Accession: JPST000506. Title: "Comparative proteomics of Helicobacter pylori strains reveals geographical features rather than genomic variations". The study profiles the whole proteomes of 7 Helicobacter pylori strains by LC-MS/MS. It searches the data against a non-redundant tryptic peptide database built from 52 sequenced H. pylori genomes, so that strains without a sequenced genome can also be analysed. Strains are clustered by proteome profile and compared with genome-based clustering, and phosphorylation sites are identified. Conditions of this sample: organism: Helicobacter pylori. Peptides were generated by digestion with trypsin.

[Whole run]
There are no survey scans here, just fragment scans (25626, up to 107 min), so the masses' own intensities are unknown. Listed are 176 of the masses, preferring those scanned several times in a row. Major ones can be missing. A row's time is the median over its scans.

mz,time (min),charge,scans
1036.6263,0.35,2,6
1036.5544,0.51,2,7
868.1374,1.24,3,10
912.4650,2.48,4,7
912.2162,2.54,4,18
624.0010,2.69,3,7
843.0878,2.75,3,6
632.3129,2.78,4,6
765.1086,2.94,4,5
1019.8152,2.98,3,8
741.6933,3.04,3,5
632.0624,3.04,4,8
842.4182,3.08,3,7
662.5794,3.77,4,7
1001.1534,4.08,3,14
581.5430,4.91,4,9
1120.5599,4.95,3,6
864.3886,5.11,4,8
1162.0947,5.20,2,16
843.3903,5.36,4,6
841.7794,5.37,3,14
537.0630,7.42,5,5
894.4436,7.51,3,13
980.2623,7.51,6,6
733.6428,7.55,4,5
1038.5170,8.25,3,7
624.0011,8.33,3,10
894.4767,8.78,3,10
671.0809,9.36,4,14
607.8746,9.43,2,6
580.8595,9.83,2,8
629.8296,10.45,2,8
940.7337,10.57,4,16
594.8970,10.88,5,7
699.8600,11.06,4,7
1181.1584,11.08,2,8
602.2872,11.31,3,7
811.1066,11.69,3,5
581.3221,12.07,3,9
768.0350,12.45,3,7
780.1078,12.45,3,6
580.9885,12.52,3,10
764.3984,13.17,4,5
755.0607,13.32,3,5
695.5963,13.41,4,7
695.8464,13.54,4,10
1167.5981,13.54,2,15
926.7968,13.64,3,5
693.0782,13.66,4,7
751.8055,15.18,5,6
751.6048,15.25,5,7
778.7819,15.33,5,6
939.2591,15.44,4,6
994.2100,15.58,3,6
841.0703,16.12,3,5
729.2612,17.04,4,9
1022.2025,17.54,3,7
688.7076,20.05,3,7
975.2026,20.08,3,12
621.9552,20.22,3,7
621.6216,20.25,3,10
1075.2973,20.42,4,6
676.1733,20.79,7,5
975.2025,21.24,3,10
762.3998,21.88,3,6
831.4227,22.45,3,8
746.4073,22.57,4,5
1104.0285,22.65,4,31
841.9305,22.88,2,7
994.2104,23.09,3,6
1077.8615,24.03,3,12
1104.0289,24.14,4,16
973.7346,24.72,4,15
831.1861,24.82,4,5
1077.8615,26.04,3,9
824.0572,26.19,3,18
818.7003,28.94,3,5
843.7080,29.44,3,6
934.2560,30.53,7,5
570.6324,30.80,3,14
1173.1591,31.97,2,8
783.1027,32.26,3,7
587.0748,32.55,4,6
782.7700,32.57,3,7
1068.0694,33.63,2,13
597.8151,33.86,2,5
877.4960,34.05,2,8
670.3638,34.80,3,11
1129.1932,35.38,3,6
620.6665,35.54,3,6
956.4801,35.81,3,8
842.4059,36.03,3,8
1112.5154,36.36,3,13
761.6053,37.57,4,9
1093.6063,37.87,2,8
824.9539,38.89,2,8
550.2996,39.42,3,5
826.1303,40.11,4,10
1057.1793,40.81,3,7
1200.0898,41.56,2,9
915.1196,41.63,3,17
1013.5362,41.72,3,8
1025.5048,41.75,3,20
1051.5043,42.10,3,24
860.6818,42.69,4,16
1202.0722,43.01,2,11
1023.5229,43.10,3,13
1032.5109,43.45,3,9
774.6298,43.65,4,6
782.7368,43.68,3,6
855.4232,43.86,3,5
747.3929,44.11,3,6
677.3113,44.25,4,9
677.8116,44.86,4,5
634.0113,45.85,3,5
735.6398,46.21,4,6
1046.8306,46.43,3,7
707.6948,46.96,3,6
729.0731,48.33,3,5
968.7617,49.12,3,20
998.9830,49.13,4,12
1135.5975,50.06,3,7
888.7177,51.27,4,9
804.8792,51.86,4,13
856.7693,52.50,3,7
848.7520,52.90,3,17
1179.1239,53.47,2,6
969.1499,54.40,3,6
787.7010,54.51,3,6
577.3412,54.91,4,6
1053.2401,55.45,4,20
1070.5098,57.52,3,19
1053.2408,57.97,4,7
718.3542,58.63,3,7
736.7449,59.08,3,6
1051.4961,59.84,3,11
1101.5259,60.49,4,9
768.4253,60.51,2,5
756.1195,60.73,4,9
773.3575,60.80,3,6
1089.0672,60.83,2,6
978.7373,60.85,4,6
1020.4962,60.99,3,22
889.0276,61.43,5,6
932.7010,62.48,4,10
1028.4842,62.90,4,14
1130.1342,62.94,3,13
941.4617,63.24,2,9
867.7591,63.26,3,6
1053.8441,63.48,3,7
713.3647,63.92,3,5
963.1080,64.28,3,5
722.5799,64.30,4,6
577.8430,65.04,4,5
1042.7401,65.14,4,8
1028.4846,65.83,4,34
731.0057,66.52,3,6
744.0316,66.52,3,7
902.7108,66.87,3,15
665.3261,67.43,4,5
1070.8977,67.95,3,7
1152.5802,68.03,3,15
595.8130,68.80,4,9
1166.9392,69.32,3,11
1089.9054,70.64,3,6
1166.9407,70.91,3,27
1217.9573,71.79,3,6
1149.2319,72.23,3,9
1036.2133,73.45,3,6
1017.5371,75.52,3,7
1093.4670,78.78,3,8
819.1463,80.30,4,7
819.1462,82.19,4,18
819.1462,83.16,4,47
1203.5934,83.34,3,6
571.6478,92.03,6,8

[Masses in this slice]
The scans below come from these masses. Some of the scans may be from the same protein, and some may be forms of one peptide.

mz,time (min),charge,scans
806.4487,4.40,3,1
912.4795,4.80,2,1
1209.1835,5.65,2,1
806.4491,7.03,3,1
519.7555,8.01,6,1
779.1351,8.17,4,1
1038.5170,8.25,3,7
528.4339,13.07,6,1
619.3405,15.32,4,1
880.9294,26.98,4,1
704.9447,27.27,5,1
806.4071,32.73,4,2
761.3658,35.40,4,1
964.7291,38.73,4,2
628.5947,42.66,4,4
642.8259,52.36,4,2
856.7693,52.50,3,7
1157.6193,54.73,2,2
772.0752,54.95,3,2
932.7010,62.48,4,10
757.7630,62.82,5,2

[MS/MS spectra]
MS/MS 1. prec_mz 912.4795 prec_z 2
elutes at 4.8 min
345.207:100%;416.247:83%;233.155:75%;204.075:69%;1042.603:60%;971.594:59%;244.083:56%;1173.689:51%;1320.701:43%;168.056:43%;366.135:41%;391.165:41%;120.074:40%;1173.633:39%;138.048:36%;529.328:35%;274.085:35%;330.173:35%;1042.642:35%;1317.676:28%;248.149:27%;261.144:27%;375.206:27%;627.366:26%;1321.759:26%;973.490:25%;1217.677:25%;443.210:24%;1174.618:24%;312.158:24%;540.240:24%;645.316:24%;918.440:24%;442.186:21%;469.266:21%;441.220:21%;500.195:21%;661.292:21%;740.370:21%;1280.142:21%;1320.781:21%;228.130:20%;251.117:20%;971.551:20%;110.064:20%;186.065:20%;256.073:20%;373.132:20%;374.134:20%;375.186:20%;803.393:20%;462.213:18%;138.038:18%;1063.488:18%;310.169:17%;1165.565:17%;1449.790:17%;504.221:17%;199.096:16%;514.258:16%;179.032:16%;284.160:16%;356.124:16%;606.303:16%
Shortlist:
1) FLNEFMASELLLAPTK (secure)
Explained peaks: 345.207 -> y3; 416.247 -> y4; 529.328 -> y5; 971.594 -> y9; 1042.603 -> y10; 1173.633 -> y11; 1320.701 -> y12; 1449.790 -> y13; 375.206 -> b3

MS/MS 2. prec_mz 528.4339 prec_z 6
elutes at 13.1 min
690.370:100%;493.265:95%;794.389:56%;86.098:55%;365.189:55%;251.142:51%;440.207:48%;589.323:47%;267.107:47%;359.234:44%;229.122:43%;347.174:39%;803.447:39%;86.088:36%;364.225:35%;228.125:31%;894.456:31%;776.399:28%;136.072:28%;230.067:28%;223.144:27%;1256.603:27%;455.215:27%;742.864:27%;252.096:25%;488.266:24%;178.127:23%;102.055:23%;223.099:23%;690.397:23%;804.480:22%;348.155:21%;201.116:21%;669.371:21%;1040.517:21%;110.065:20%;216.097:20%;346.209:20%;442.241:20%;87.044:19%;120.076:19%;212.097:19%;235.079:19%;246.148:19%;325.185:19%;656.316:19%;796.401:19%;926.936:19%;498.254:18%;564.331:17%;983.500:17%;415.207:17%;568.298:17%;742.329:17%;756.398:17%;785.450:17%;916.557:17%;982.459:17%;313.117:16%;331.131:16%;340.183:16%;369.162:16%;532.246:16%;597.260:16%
Shortlist:
1) HLIEVSDVINDTTQPNLDMNLLTTEIAR (uncertain)
Explained peaks: 246.148 -> y2; 359.234 -> y3; 589.323 -> y5; 690.370 -> y6; 803.447 -> y7; 251.142 -> b2; 364.225 -> b3; 493.265 -> b4; 340.183 -> b6(2+); 794.389 -> b7; 229.122 -> y2-NH3; 785.450 -> y7-H2O; 776.399 -> b7-H2O; 325.185 -> int PNL; 440.207 -> int PNLD; 86.098 -> imm(L/I)

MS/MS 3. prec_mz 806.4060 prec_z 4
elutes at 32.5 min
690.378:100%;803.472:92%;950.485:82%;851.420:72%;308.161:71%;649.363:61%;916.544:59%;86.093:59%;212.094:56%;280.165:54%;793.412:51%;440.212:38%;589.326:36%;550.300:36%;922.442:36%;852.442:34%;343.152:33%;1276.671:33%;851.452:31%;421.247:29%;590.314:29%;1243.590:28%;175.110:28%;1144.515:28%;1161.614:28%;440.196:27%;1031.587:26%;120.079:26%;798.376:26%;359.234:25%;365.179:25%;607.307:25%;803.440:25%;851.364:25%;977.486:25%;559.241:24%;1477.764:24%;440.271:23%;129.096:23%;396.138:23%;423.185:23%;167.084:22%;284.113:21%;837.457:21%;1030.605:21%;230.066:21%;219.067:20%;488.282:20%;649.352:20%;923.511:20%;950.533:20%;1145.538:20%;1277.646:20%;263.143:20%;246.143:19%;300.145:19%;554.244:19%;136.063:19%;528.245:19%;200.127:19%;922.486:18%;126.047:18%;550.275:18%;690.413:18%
Shortlist:
1) [Carbamidomethyl]-HLIEVSDVINDTTQPNLDMNLLTTEIAR (outside chance)
2) H[Carbamidomethyl]LIEVSDVINDTTQPNLDMNLLTTEIAR (outside chance)
Explained peaks (top candidate): 359.234 -> y3; 488.282 -> y4; 589.326 -> y5; 690.378 -> y6; 803.472 -> y7; 916.544 -> y8; 1030.605 -> y9; 1161.614 -> y10; 1276.671 -> y11; 550.300 -> b4; 649.363 -> b5; 851.420 -> b7; 950.485 -> b8; 1145.538 -> b20-NH3(2+); 440.212 -> int PNLD

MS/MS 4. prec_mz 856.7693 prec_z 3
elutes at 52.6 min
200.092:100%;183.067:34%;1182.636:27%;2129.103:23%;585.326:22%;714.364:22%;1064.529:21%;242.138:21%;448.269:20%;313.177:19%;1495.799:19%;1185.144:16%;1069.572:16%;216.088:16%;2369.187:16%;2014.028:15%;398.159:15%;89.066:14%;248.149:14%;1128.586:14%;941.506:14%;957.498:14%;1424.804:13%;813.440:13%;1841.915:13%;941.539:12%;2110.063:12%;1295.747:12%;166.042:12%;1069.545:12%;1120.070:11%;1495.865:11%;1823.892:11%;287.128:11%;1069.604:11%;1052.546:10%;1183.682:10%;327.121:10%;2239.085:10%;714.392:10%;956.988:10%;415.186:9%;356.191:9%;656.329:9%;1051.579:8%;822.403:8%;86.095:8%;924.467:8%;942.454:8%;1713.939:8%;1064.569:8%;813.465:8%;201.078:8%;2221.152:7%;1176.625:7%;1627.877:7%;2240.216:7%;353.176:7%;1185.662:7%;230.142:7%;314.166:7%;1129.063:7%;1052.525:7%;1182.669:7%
Shortlist:
1) AQLQNTAQSMAELLQQVEHSITK (favoured)
Explained peaks: 448.269 -> y4; 585.326 -> y5; 714.392 -> y6; 813.440 -> y7; 941.506 -> y8; 1069.572 -> y9; 1182.636 -> y10; 1295.747 -> y11; 1495.799 -> y13; 1841.915 -> y16; 956.988 -> y17(2+); 2014.028 -> y18; 1064.529 -> y19(2+); 1128.586 -> y20(2+); 2369.187 -> y21; 656.329 -> b6; 942.454 -> b9; 1052.546 -> y9-NH3; 1823.892 -> y16-H2O; 2110.063 -> y19-H2O; 2239.085 -> y20-NH3; 1120.070 -> y20-NH3(2+); 924.467 -> b9-H2O; 1052.525 -> b19-NH3(2+); 314.166 -> int AEL; 356.191 -> int LQN; 86.095 -> imm(L/I); 957.498 -> y17(2+)+i

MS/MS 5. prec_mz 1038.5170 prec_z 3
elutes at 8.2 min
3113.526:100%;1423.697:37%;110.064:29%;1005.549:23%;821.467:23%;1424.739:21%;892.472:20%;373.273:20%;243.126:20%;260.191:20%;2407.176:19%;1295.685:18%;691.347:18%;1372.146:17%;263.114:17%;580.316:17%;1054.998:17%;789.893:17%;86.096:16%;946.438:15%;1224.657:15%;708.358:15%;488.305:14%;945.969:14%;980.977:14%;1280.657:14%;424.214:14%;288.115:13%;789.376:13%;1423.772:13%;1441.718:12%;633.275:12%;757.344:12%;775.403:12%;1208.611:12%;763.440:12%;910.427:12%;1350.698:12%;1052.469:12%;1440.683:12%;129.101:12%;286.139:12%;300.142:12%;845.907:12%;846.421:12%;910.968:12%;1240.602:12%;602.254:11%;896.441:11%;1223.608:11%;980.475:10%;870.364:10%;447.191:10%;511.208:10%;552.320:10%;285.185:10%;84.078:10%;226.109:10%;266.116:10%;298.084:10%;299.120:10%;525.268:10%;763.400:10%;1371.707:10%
Shortlist:
1) KGVSAHQITTGEAC[Carbamidomethyl]HLEASMIEGAFDLLK (probable)
Explained peaks: 260.191 -> y2; 373.273 -> y3; 488.305 -> y4; 763.440 -> y7; 892.472 -> y8; 1005.549 -> y9; 1223.608 -> y11; 1423.697 -> y13; 285.185 -> b3; 580.316 -> b6; 821.467 -> b8; 1280.657 -> b13; 1440.683 -> b14; 789.376 -> b15(2+); 845.907 -> b16(2+); 910.427 -> b17(2+); 945.969 -> b18(2+); 1054.998 -> b20(2+); 129.101 -> y1-H2O; 691.347 -> b7-NH3; 980.475 -> b19-H2O(2+); 980.977 -> b19-NH3(2+); 552.320 -> a6; 3113.526 -> parent; 86.096 -> imm(L/I)

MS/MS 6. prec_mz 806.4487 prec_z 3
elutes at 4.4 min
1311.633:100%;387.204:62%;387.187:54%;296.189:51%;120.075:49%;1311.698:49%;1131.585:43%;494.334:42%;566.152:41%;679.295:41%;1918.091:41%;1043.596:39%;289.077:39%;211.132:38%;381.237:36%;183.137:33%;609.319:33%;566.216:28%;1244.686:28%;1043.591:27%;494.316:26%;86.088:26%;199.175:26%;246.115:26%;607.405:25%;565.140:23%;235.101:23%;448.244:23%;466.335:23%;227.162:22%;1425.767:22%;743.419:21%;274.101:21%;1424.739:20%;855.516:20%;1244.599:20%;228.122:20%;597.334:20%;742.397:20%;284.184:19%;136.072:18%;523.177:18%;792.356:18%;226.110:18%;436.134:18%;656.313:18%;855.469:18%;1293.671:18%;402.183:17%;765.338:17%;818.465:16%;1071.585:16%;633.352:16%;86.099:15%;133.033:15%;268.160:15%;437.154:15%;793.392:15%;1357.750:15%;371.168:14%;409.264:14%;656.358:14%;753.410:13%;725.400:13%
Shortlist:
1) ILC[Carbamidomethyl]LPLIGIIPEDSHIISATNK (probable)
Explained peaks: 633.352 -> y6; 1311.633 -> y12; 1424.739 -> y13; 1918.091 -> y18; 387.204 -> b3; 597.334 -> b5; 86.099 -> imm(L/I)

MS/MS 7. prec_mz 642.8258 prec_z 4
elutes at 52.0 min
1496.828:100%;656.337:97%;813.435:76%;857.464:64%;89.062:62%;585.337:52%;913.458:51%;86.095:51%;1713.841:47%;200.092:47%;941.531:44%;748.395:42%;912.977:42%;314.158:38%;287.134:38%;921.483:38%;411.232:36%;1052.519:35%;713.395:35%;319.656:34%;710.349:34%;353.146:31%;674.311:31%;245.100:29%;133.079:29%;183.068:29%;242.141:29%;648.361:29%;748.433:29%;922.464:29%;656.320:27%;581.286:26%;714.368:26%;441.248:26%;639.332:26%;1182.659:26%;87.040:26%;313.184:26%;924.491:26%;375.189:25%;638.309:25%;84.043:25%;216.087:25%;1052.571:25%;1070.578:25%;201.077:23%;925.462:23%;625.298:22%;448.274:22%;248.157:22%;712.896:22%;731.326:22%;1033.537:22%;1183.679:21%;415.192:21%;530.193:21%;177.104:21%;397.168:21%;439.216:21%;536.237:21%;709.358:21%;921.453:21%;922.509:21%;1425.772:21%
Shortlist:
1) AQLQNTAQSMAELLQQVEHSITK (favoured)
Explained peaks: 248.157 -> y2; 448.274 -> y4; 585.337 -> y5; 714.368 -> y6; 813.435 -> y7; 1182.659 -> y10; 648.361 -> y11(2+); 712.896 -> y12(2+); 748.395 -> y13(2+); 1713.841 -> y15; 921.483 -> y16(2+); 313.184 -> b3; 441.248 -> b4; 656.337 -> b6; 924.491 -> y8-NH3; 1052.519 -> y9-NH3; 912.977 -> y16-NH3(2+); 709.358 -> b7-H2O; 710.349 -> b7-NH3; 287.134 -> int NTA; 415.192 -> int QNTA; 84.043 -> imm(E-H2O); 86.095 -> imm(L/I); 713.395 -> y12(2+)+i

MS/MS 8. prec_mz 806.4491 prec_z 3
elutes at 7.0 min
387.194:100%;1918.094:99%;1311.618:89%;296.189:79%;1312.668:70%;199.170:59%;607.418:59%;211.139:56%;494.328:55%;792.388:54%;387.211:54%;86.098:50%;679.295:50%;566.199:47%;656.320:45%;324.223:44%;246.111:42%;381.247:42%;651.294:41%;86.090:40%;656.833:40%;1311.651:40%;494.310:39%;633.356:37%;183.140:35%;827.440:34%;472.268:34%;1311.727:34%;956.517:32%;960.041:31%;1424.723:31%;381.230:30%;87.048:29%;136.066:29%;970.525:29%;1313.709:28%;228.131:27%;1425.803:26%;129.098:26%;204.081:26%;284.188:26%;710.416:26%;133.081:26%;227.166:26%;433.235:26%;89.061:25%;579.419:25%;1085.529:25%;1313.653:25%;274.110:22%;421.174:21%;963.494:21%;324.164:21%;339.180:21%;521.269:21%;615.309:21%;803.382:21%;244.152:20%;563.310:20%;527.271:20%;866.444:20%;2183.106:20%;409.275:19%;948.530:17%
Same precursor as scan 6, but 3 min later. Shared peaks include scan 6's b3, y6, y12, y13 and y18.
Shortlist:
1) ILC[Carbamidomethyl]LPLIGIIPEDSHIISATNK (probable)
Explained peaks: 433.235 -> y4; 633.356 -> y6; 970.525 -> y9; 1311.651 -> y12; 656.320 -> y12(2+); 1424.723 -> y13; 1918.094 -> y18; 387.211 -> b3; 710.416 -> b6; 827.440 -> b15-H2O(2+); 324.223 -> int LPL; 381.247 -> int PLIG; 494.328 -> int PLIGI; 607.418 -> int PLIGII; 679.295 -> int PEDSHI; 86.098 -> imm(L/I)

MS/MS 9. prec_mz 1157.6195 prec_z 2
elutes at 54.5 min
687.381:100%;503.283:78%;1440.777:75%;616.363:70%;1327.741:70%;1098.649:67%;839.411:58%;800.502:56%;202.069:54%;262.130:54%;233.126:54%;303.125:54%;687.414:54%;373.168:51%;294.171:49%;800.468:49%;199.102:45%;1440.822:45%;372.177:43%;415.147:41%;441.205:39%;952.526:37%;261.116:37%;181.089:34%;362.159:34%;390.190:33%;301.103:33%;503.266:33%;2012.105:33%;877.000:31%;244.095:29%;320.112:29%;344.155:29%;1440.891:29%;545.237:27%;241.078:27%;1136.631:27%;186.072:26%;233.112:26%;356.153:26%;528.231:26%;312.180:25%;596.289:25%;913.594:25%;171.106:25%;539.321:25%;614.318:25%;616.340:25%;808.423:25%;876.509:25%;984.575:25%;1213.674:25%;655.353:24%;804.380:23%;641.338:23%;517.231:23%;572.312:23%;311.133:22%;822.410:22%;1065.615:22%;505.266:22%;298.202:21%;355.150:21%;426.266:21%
Shortlist:
1) SNTPYPTLLNDNALLALLQDK (secure)
Explained peaks: 503.283 -> y4; 616.363 -> y5; 687.414 -> y6; 800.502 -> y7; 1098.649 -> y10; 1213.674 -> y11; 1327.741 -> y12; 1440.822 -> y13; 876.509 -> y16(2+); 2012.105 -> y18; 303.125 -> b3; 373.168 -> y3-NH3; 655.353 -> y12-H2O(2+); 545.237 -> b5-H2O; 539.321 -> int PTLLN; 572.312 -> int PYPTL

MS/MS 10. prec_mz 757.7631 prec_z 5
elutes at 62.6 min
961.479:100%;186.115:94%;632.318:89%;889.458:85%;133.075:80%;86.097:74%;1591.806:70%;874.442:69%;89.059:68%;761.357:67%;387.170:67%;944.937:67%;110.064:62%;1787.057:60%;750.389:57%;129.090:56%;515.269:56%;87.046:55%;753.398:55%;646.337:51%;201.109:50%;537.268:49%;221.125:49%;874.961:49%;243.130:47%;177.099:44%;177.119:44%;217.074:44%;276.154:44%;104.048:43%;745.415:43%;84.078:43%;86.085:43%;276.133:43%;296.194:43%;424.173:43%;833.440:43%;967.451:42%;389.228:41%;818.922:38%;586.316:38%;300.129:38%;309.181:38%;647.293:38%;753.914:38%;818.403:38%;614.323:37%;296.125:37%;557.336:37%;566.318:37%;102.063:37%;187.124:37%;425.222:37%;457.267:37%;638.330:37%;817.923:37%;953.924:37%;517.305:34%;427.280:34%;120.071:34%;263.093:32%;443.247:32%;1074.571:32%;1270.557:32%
Shortlist:
1) [Carbamidomethyl]-GVSAHQITTGEAC[Carbamidomethyl]HLEASMIEGAFDLLKDEGALEK (outside chance)
2) GVSAH[Carbamidomethyl]QITTGEAC[Carbamidomethyl]HLEASMIEGAFDLLKDEGALEK (outside chance)
Explained peaks (top candidate): 276.154 -> y2; 517.305 -> y5; 646.337 -> y6; 761.357 -> y7; 889.458 -> y8; 753.398 -> y14(2+); 817.923 -> y15(2+); 874.442 -> y16(2+); 750.389 -> b7; 953.924 -> b18(2+); 186.115 -> y3-H2O(2+); 443.247 -> y4-NH3; 833.440 -> b8-H2O; 944.937 -> b18-H2O(2+); 276.133 -> int GAF; 86.097 -> imm(L/I)

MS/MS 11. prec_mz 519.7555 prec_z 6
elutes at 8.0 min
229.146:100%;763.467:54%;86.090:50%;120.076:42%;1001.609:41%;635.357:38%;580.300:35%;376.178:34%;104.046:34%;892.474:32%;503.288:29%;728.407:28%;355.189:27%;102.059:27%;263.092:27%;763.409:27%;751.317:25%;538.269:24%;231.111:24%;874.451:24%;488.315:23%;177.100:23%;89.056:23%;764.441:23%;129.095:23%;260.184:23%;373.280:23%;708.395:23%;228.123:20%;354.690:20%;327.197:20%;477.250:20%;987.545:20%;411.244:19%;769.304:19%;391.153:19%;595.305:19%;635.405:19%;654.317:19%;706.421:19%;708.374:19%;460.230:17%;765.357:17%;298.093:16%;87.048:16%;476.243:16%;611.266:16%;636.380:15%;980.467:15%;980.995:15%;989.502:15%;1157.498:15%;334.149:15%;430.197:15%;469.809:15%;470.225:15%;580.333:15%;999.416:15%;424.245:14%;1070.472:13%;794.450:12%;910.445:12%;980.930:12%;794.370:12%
The same neutral mass as scan 5, in a different charge state and at about the same time. The peaks in common include scan 5's b17(2+), y3, y4 and y8.
Shortlist:
1) KGVSAHQITTGEAC[Carbamidomethyl]HLEASMIEGAFDLLK (probable)
Explained peaks: 373.280 -> y3; 488.315 -> y4; 706.421 -> y6; 892.474 -> y8; 503.288 -> y9(2+); 708.374 -> b7; 354.690 -> b7(2+); 910.445 -> b17(2+); 874.451 -> y8-H2O; 987.545 -> y9-H2O; 980.467 -> b19-H2O(2+)

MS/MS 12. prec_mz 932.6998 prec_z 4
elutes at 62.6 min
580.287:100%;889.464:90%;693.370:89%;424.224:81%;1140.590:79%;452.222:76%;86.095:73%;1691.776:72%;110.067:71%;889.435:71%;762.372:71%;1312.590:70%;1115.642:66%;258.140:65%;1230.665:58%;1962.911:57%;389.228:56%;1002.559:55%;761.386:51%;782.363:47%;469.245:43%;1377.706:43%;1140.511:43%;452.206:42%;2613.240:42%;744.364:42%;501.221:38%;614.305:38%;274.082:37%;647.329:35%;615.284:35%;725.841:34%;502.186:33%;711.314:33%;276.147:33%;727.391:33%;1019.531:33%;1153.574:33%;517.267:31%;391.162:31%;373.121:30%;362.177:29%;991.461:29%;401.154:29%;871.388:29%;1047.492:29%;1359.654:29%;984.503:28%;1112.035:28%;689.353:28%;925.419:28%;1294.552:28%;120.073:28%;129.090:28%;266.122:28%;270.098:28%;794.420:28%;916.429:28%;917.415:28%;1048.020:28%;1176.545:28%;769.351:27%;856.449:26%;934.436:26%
Shortlist:
1) GVSAHQITTGEAC[Carbamidomethyl]HLEASMIEGAFDLLKDEGALEK (probable)
Explained peaks: 889.464 -> y8; 1002.559 -> y9; 1115.642 -> y10; 1230.665 -> y11; 1377.706 -> y12; 689.353 -> y12(2+); 452.222 -> b5; 580.287 -> b6; 693.370 -> b7; 794.420 -> b8; 1312.590 -> b13; 1691.776 -> b16; 925.419 -> b18(2+); 1047.492 -> b20(2+); 1140.511 -> b22(2+); 258.140 -> y2-H2O; 916.429 -> b18-H2O(2+); 1962.911 -> b19-H2O; 391.162 -> int GAFD; 86.095 -> imm(L/I)

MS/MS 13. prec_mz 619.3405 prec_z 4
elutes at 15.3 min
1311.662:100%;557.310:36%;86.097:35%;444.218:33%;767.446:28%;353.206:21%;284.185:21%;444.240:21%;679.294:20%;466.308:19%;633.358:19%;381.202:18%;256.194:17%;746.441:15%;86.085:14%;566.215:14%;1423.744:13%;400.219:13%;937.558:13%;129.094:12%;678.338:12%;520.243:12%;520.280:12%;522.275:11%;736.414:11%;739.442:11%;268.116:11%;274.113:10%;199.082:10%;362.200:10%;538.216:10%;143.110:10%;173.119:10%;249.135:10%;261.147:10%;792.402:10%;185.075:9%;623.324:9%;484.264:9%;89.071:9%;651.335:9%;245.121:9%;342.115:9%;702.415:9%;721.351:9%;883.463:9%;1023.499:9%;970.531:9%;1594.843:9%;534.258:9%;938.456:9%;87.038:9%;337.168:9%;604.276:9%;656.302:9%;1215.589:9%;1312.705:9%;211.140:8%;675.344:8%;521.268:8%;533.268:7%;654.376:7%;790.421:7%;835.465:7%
Relative to scan 8, this peptide measures about 57.01 Da heavier. The peaks in common include that scan's y6, y9 and y12.
Shortlist:
1) [Carbamidomethyl]-ILC[Carbamidomethyl]LPLIGIIPEDSHIISATNK (favoured)
Explained peaks: 362.200 -> y3; 520.280 -> y5; 633.358 -> y6; 746.441 -> y7; 970.531 -> y9; 1311.662 -> y12; 1594.843 -> y15; 557.310 -> b4; 654.376 -> b5; 767.446 -> b6; 937.558 -> b8; 86.097 -> imm(L/I)

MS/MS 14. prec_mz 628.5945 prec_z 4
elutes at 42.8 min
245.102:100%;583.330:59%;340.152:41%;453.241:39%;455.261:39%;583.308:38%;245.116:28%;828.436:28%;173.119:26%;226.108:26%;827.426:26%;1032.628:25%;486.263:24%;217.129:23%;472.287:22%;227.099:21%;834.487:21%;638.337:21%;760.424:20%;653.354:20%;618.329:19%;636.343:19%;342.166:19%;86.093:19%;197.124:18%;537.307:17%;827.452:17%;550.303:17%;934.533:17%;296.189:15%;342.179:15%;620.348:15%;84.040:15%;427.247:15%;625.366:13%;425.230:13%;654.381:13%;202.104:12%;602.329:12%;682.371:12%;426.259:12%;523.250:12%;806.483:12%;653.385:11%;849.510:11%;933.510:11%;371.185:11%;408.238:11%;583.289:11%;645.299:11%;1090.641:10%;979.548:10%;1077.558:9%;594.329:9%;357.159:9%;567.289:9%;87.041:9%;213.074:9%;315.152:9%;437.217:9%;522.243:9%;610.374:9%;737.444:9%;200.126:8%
Shortlist: unidentified

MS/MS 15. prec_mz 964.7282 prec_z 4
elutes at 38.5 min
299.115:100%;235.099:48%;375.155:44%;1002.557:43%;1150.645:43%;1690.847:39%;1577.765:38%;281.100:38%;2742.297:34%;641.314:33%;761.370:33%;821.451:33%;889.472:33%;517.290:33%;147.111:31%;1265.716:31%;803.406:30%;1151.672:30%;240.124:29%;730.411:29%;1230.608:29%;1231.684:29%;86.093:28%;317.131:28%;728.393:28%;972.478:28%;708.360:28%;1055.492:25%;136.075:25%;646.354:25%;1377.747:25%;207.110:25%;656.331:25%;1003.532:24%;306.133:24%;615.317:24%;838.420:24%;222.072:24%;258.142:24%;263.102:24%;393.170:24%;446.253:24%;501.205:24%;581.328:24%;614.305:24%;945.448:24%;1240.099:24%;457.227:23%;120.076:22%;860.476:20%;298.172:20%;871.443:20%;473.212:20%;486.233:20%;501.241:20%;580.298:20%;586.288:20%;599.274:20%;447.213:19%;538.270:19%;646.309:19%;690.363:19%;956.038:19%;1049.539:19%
Shortlist:
1) KGVSAHQITTGEAC[Carbamidomethyl]HLEASMIEGAFDLLKDEGALEK (probable)
Explained peaks: 147.111 -> y1; 517.290 -> y5; 646.354 -> y6; 761.370 -> y7; 889.472 -> y8; 1002.557 -> y9; 1377.747 -> y12; 821.451 -> b8; 1577.765 -> b15; 1690.847 -> b16; 1240.099 -> b24(2+); 258.142 -> y2-H2O; 871.443 -> y8-H2O; 690.363 -> b7-H2O

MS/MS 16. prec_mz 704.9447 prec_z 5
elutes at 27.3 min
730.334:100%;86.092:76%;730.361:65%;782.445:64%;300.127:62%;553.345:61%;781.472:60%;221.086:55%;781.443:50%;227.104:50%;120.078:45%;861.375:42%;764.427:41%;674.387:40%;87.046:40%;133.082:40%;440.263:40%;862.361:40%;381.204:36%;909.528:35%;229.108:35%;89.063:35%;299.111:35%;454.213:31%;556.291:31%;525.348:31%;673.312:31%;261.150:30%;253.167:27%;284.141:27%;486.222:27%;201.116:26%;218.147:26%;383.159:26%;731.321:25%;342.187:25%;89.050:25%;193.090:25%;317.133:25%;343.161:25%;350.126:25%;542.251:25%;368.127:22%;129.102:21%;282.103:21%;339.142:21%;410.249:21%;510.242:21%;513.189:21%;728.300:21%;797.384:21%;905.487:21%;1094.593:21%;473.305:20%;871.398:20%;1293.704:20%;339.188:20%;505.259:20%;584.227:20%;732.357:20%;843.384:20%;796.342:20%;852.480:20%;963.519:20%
Shortlist:
1) RPSVLLDAGANTDC[Carbamidomethyl]KPEYLIDFALMGYEYAK (probable)
Explained peaks: 218.147 -> y2; 381.204 -> y3; 510.242 -> y4; 673.312 -> y5; 730.334 -> y6; 861.375 -> y7; 871.398 -> y22(3+); 440.263 -> b4; 553.345 -> b5; 781.443 -> b7; 852.480 -> b8; 909.528 -> b9; 1094.593 -> b11; 129.102 -> y1-H2O; 843.384 -> y7-H2O; 764.427 -> b7-NH3; 963.519 -> b10-NH3; 525.348 -> a5; 505.259 -> int YLID; 120.078 -> imm(F)

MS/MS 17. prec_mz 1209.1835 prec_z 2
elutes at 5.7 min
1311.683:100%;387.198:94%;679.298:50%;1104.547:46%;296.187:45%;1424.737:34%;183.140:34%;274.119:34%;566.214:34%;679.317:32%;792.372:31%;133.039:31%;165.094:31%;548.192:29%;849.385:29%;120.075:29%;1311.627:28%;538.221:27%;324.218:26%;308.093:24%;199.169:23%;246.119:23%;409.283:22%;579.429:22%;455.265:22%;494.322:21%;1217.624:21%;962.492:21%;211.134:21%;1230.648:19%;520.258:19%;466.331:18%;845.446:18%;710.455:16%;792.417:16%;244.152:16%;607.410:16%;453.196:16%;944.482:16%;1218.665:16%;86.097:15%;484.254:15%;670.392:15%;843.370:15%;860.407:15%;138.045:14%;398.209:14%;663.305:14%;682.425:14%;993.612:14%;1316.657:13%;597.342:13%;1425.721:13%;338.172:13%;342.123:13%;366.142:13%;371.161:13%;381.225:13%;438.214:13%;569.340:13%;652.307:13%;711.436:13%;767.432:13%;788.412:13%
The same neutral mass as scan 6, in a different charge state. The peaks in common include scan 6's b3, b5 and y13.
Shortlist:
1) ILC[Carbamidomethyl]LPLIGIIPEDSHIISATNK (uncertain)
Explained peaks: 1424.737 -> y13; 387.198 -> b3; 597.342 -> b5; 993.612 -> b9; 845.446 -> y16-H2O(2+); 86.097 -> imm(L/I)

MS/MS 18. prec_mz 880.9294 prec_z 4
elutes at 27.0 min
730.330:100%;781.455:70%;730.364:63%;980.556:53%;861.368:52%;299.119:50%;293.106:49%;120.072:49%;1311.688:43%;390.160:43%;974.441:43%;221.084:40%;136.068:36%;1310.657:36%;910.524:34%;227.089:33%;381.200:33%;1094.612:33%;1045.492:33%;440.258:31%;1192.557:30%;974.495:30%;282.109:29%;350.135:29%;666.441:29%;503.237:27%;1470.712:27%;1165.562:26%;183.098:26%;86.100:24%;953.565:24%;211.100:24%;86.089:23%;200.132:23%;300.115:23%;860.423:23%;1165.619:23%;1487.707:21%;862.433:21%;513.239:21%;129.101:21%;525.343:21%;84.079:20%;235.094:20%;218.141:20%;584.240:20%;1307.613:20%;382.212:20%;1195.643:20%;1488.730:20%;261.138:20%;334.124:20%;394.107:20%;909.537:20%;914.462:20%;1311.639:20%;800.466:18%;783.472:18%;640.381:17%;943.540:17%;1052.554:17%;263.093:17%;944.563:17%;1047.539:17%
The same neutral mass as scan 16, in a different charge state and at about the same time. The peaks in common include scan 16's b4, b7, b11, y6 and y7.
Shortlist:
1) RPSVLLDAGANTDC[Carbamidomethyl]KPEYLIDFALMGYEYAK (probable)
Explained peaks: 730.330 -> y6; 861.368 -> y7; 1045.492 -> y9; 1192.557 -> y10; 1307.613 -> y11; 440.258 -> b4; 666.441 -> b6; 781.455 -> b7; 980.556 -> b10; 1094.612 -> b11; 1195.643 -> b12; 1310.657 -> b13; 1470.712 -> b14; 129.101 -> y1-H2O; 350.135 -> int GYE; 84.079 -> imm(K-NH3)

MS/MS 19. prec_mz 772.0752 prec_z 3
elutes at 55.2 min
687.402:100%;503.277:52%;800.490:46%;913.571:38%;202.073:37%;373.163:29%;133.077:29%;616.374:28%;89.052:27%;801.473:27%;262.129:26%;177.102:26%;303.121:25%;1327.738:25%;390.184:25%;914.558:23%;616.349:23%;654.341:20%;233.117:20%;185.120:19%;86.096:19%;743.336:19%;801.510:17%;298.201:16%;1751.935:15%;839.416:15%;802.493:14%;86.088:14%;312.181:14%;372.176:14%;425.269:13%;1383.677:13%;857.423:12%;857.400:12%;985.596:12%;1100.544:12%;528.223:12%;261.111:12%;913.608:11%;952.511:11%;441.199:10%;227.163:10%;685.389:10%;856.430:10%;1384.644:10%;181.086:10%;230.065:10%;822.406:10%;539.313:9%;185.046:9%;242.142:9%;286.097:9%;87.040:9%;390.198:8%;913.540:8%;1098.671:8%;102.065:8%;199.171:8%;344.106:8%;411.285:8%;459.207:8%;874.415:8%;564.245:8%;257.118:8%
The same neutral mass as scan 9, in a different charge state. Shared peaks include that scan's y4, y5, y6, y7, y10 and y12.
Shortlist:
1) SNTPYPTLLNDNALLALLQDK (probable)
Explained peaks: 390.198 -> y3; 503.277 -> y4; 616.374 -> y5; 687.402 -> y6; 800.490 -> y7; 913.571 -> y8; 1098.671 -> y10; 1327.738 -> y12; 874.415 -> b8; 743.336 -> b7-H2O; 856.430 -> b8-H2O; 857.400 -> b8-NH3; 1383.677 -> b13-H2O; 1384.644 -> b13-NH3; 654.341 -> int PTLLND; 685.389 -> int PYPTLL; 86.096 -> imm(L/I)

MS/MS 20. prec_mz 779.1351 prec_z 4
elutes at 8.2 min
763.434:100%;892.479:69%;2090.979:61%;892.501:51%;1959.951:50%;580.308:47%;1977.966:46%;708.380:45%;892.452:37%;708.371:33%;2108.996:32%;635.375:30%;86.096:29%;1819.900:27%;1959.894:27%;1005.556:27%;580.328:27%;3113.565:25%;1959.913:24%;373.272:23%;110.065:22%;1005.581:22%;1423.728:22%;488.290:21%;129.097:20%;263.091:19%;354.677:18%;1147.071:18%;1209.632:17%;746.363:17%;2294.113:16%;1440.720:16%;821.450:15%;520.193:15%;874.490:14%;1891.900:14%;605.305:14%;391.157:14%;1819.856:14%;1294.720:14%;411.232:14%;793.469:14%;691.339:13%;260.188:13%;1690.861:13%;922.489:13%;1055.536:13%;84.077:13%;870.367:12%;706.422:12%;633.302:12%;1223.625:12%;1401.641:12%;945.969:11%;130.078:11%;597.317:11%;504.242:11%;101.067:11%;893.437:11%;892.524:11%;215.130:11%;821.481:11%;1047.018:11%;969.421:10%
Same neutral mass as scan 5, at another charge and at about the same time. Recurring here: scan 5's b6, b8, b18(2+), y7, y8, y9 and y11.
Shortlist:
1) KGVSAHQITTGEAC[Carbamidomethyl]HLEASMIEGAFDLLK (secure)
Explained peaks: 635.375 -> y5; 706.422 -> y6; 763.434 -> y7; 892.479 -> y8; 1005.556 -> y9; 1223.625 -> y11; 1423.728 -> y13; 2090.979 -> y19; 580.328 -> b6; 708.380 -> b7; 821.450 -> b8; 411.232 -> b8(2+); 1209.632 -> b12; 605.305 -> b12(2+); 1690.861 -> b16; 1819.856 -> b17; 945.969 -> b18(2+); 1977.966 -> b19; 2108.996 -> b20; 691.339 -> b7-NH3; 1959.951 -> b19-H2O; 793.469 -> a8; 86.096 -> imm(L/I)

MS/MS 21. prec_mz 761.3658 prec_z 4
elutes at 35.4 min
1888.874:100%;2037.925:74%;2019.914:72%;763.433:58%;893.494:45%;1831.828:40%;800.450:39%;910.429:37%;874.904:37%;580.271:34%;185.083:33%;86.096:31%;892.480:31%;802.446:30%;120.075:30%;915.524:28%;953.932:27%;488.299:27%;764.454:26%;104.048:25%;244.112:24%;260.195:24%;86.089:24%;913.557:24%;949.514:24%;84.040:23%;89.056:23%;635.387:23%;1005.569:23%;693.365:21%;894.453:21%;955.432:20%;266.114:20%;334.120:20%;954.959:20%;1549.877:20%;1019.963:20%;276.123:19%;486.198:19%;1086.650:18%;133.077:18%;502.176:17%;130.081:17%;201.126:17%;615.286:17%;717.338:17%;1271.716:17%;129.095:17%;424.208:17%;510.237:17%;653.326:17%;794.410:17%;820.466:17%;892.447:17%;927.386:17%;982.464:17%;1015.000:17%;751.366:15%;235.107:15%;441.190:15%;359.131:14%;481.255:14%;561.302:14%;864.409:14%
Shortlist:
1) GVSAHQITTGEAC[Carbamidomethyl]H[Carbamidomethyl]LEASMIEGAFDLLK (outside chance)
2) GVSAHQITTGE[Carbamidomethyl]AC[Carbamidomethyl]HLEASMIEGAFDLLK (outside chance)
3) GVSAHQITTGEAC[Carbamidomethyl]HLE[Carbamidomethyl]ASMIEGAFDLLK (outside chance)
Explained peaks (top candidate): 260.195 -> y2; 488.299 -> y4; 635.387 -> y5; 763.433 -> y7; 892.480 -> y8; 1005.569 -> y9; 864.409 -> y23(3+); 693.365 -> b7; 794.410 -> b8; 874.904 -> b16(2+); 910.429 -> b17(2+); 953.932 -> b18(2+); 2037.925 -> b19; 1888.874 -> b18-H2O; 2019.914 -> b19-H2O; 86.096 -> imm(L/I)

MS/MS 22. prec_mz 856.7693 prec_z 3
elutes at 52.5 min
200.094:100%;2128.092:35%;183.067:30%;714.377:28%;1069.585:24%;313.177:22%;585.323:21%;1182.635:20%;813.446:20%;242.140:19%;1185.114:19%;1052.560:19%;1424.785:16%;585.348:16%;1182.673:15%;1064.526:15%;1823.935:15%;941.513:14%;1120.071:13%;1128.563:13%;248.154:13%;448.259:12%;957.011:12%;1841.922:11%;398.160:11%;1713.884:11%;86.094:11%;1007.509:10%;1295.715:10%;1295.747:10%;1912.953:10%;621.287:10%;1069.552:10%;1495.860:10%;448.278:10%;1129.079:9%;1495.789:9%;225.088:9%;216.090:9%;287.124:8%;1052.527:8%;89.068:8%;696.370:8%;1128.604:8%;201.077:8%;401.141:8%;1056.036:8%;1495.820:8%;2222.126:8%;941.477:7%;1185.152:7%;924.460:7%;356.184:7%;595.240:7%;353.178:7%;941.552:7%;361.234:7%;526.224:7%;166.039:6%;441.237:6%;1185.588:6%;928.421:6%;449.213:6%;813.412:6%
Shortlist:
1) AQLQNTAQSMAELLQQVEHSITK (favoured)
Explained peaks: 448.278 -> y4; 714.377 -> y6; 813.446 -> y7; 941.513 -> y8; 1069.552 -> y9; 1182.635 -> y10; 1295.747 -> y11; 1424.785 -> y12; 1495.820 -> y13; 1713.884 -> y15; 1841.922 -> y16; 1912.953 -> y17; 957.011 -> y17(2+); 1007.509 -> y18(2+); 2128.092 -> y19; 1064.526 -> y19(2+); 1128.563 -> y20(2+); 1185.114 -> y21(2+); 441.237 -> b4; 696.370 -> y6-H2O; 1052.527 -> y9-NH3; 1823.935 -> y16-H2O; 1056.036 -> y19-NH3(2+); 1120.071 -> y20-NH3(2+); 924.460 -> b9-H2O; 86.094 -> imm(L/I)

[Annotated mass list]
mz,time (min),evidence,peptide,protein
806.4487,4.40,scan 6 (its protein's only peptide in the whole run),ILC[Carbamidomethyl]LPLIGIIPEDSHIISATNK,Septum site-determining protein MinD (A0AB36S1R1) (rests on one peptide)
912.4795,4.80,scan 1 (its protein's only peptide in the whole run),FLNEFMASELLLAPTK,ATP-dependent metallopeptidase FtsH/Yme1/Tma family protein (A0A7K1NZ14) (rests on one peptide)
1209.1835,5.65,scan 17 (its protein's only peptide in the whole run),ILC[Carbamidomethyl]LPLIGIIPEDSHIISATNK (uncertain),"Septum site-determining protein MinD (A0AB36S1R1), if the peptide is right (rests on one peptide)"
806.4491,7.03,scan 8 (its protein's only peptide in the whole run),ILC[Carbamidomethyl]LPLIGIIPEDSHIISATNK,Septum site-determining protein MinD (A0AB36S1R1) (rests on one peptide)
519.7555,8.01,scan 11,KGVSAHQITTGEAC[Carbamidomethyl]HLEASMIEGAFDLLK,hypB
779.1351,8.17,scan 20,KGVSAHQITTGEAC[Carbamidomethyl]HLEASMIEGAFDLLK,hypB
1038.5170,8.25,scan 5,KGVSAHQITTGEAC[Carbamidomethyl]HLEASMIEGAFDLLK,hypB
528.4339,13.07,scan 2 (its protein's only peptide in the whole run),HLIEVSDVINDTTQPNLDMNLLTTEIAR (uncertain),"lpoB, if the peptide is right (rests on one peptide)"
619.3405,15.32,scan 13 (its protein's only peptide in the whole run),[Carbamidomethyl]-ILC[Carbamidomethyl]LPLIGIIPEDSHIISATNK (uncertain),"Septum site-determining protein MinD (A0AB36S1R1), if the peptide is right (rests on one peptide)"
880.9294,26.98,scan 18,RPSVLLDAGANTDC[Carbamidomethyl]KPEYLIDFALMGYEYAK,plsX
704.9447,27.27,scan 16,RPSVLLDAGANTDC[Carbamidomethyl]KPEYLIDFALMGYEYAK,plsX
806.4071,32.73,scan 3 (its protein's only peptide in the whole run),[Carbamidomethyl]-HLIEVSDVINDTTQPNLDMNLLTTEIAR (only a guess),"lpoB, if the peptide is right (rests on one peptide)"
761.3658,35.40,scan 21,GVSAHQITTGEAC[Carbamidomethyl]H[Carbamidomethyl]LEASMIEGAFDLLK (only a guess),"hypB, if the peptide is right"
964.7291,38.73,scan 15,KGVSAHQITTGEAC[Carbamidomethyl]HLEASMIEGAFDLLKDEGALEK,hypB
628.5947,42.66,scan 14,unknown,-
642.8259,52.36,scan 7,AQLQNTAQSMAELLQQVEHSITK (uncertain),-
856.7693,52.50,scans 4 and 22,AQLQNTAQSMAELLQQVEHSITK (uncertain),-
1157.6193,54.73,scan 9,SNTPYPTLLNDNALLALLQDK,a variant or close relative of Menaquinone biosynthesis decarboxylase (A0A7K1P194)
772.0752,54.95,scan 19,SNTPYPTLLNDNALLALLQDK,a variant or close relative of Menaquinone biosynthesis decarboxylase (A0A7K1P194)
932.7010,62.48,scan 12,GVSAHQITTGEAC[Carbamidomethyl]HLEASMIEGAFDLLKDEGALEK,hypB
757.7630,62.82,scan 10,[Carbamidomethyl]-GVSAHQITTGEAC[Carbamidomethyl]HLEASMIEGAFDLLKDEGALEK (only a guess),"hypB, if the peptide is right"

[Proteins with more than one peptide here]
- Scans 5, 11, 12, 15 and 20: 3 peptides of Hydrogenase/urease maturation factor HypB (hypB, Q9ZKU8). These scans cover residues 93-128 of its 242 residues. Scans 10 and 21 may belong here too.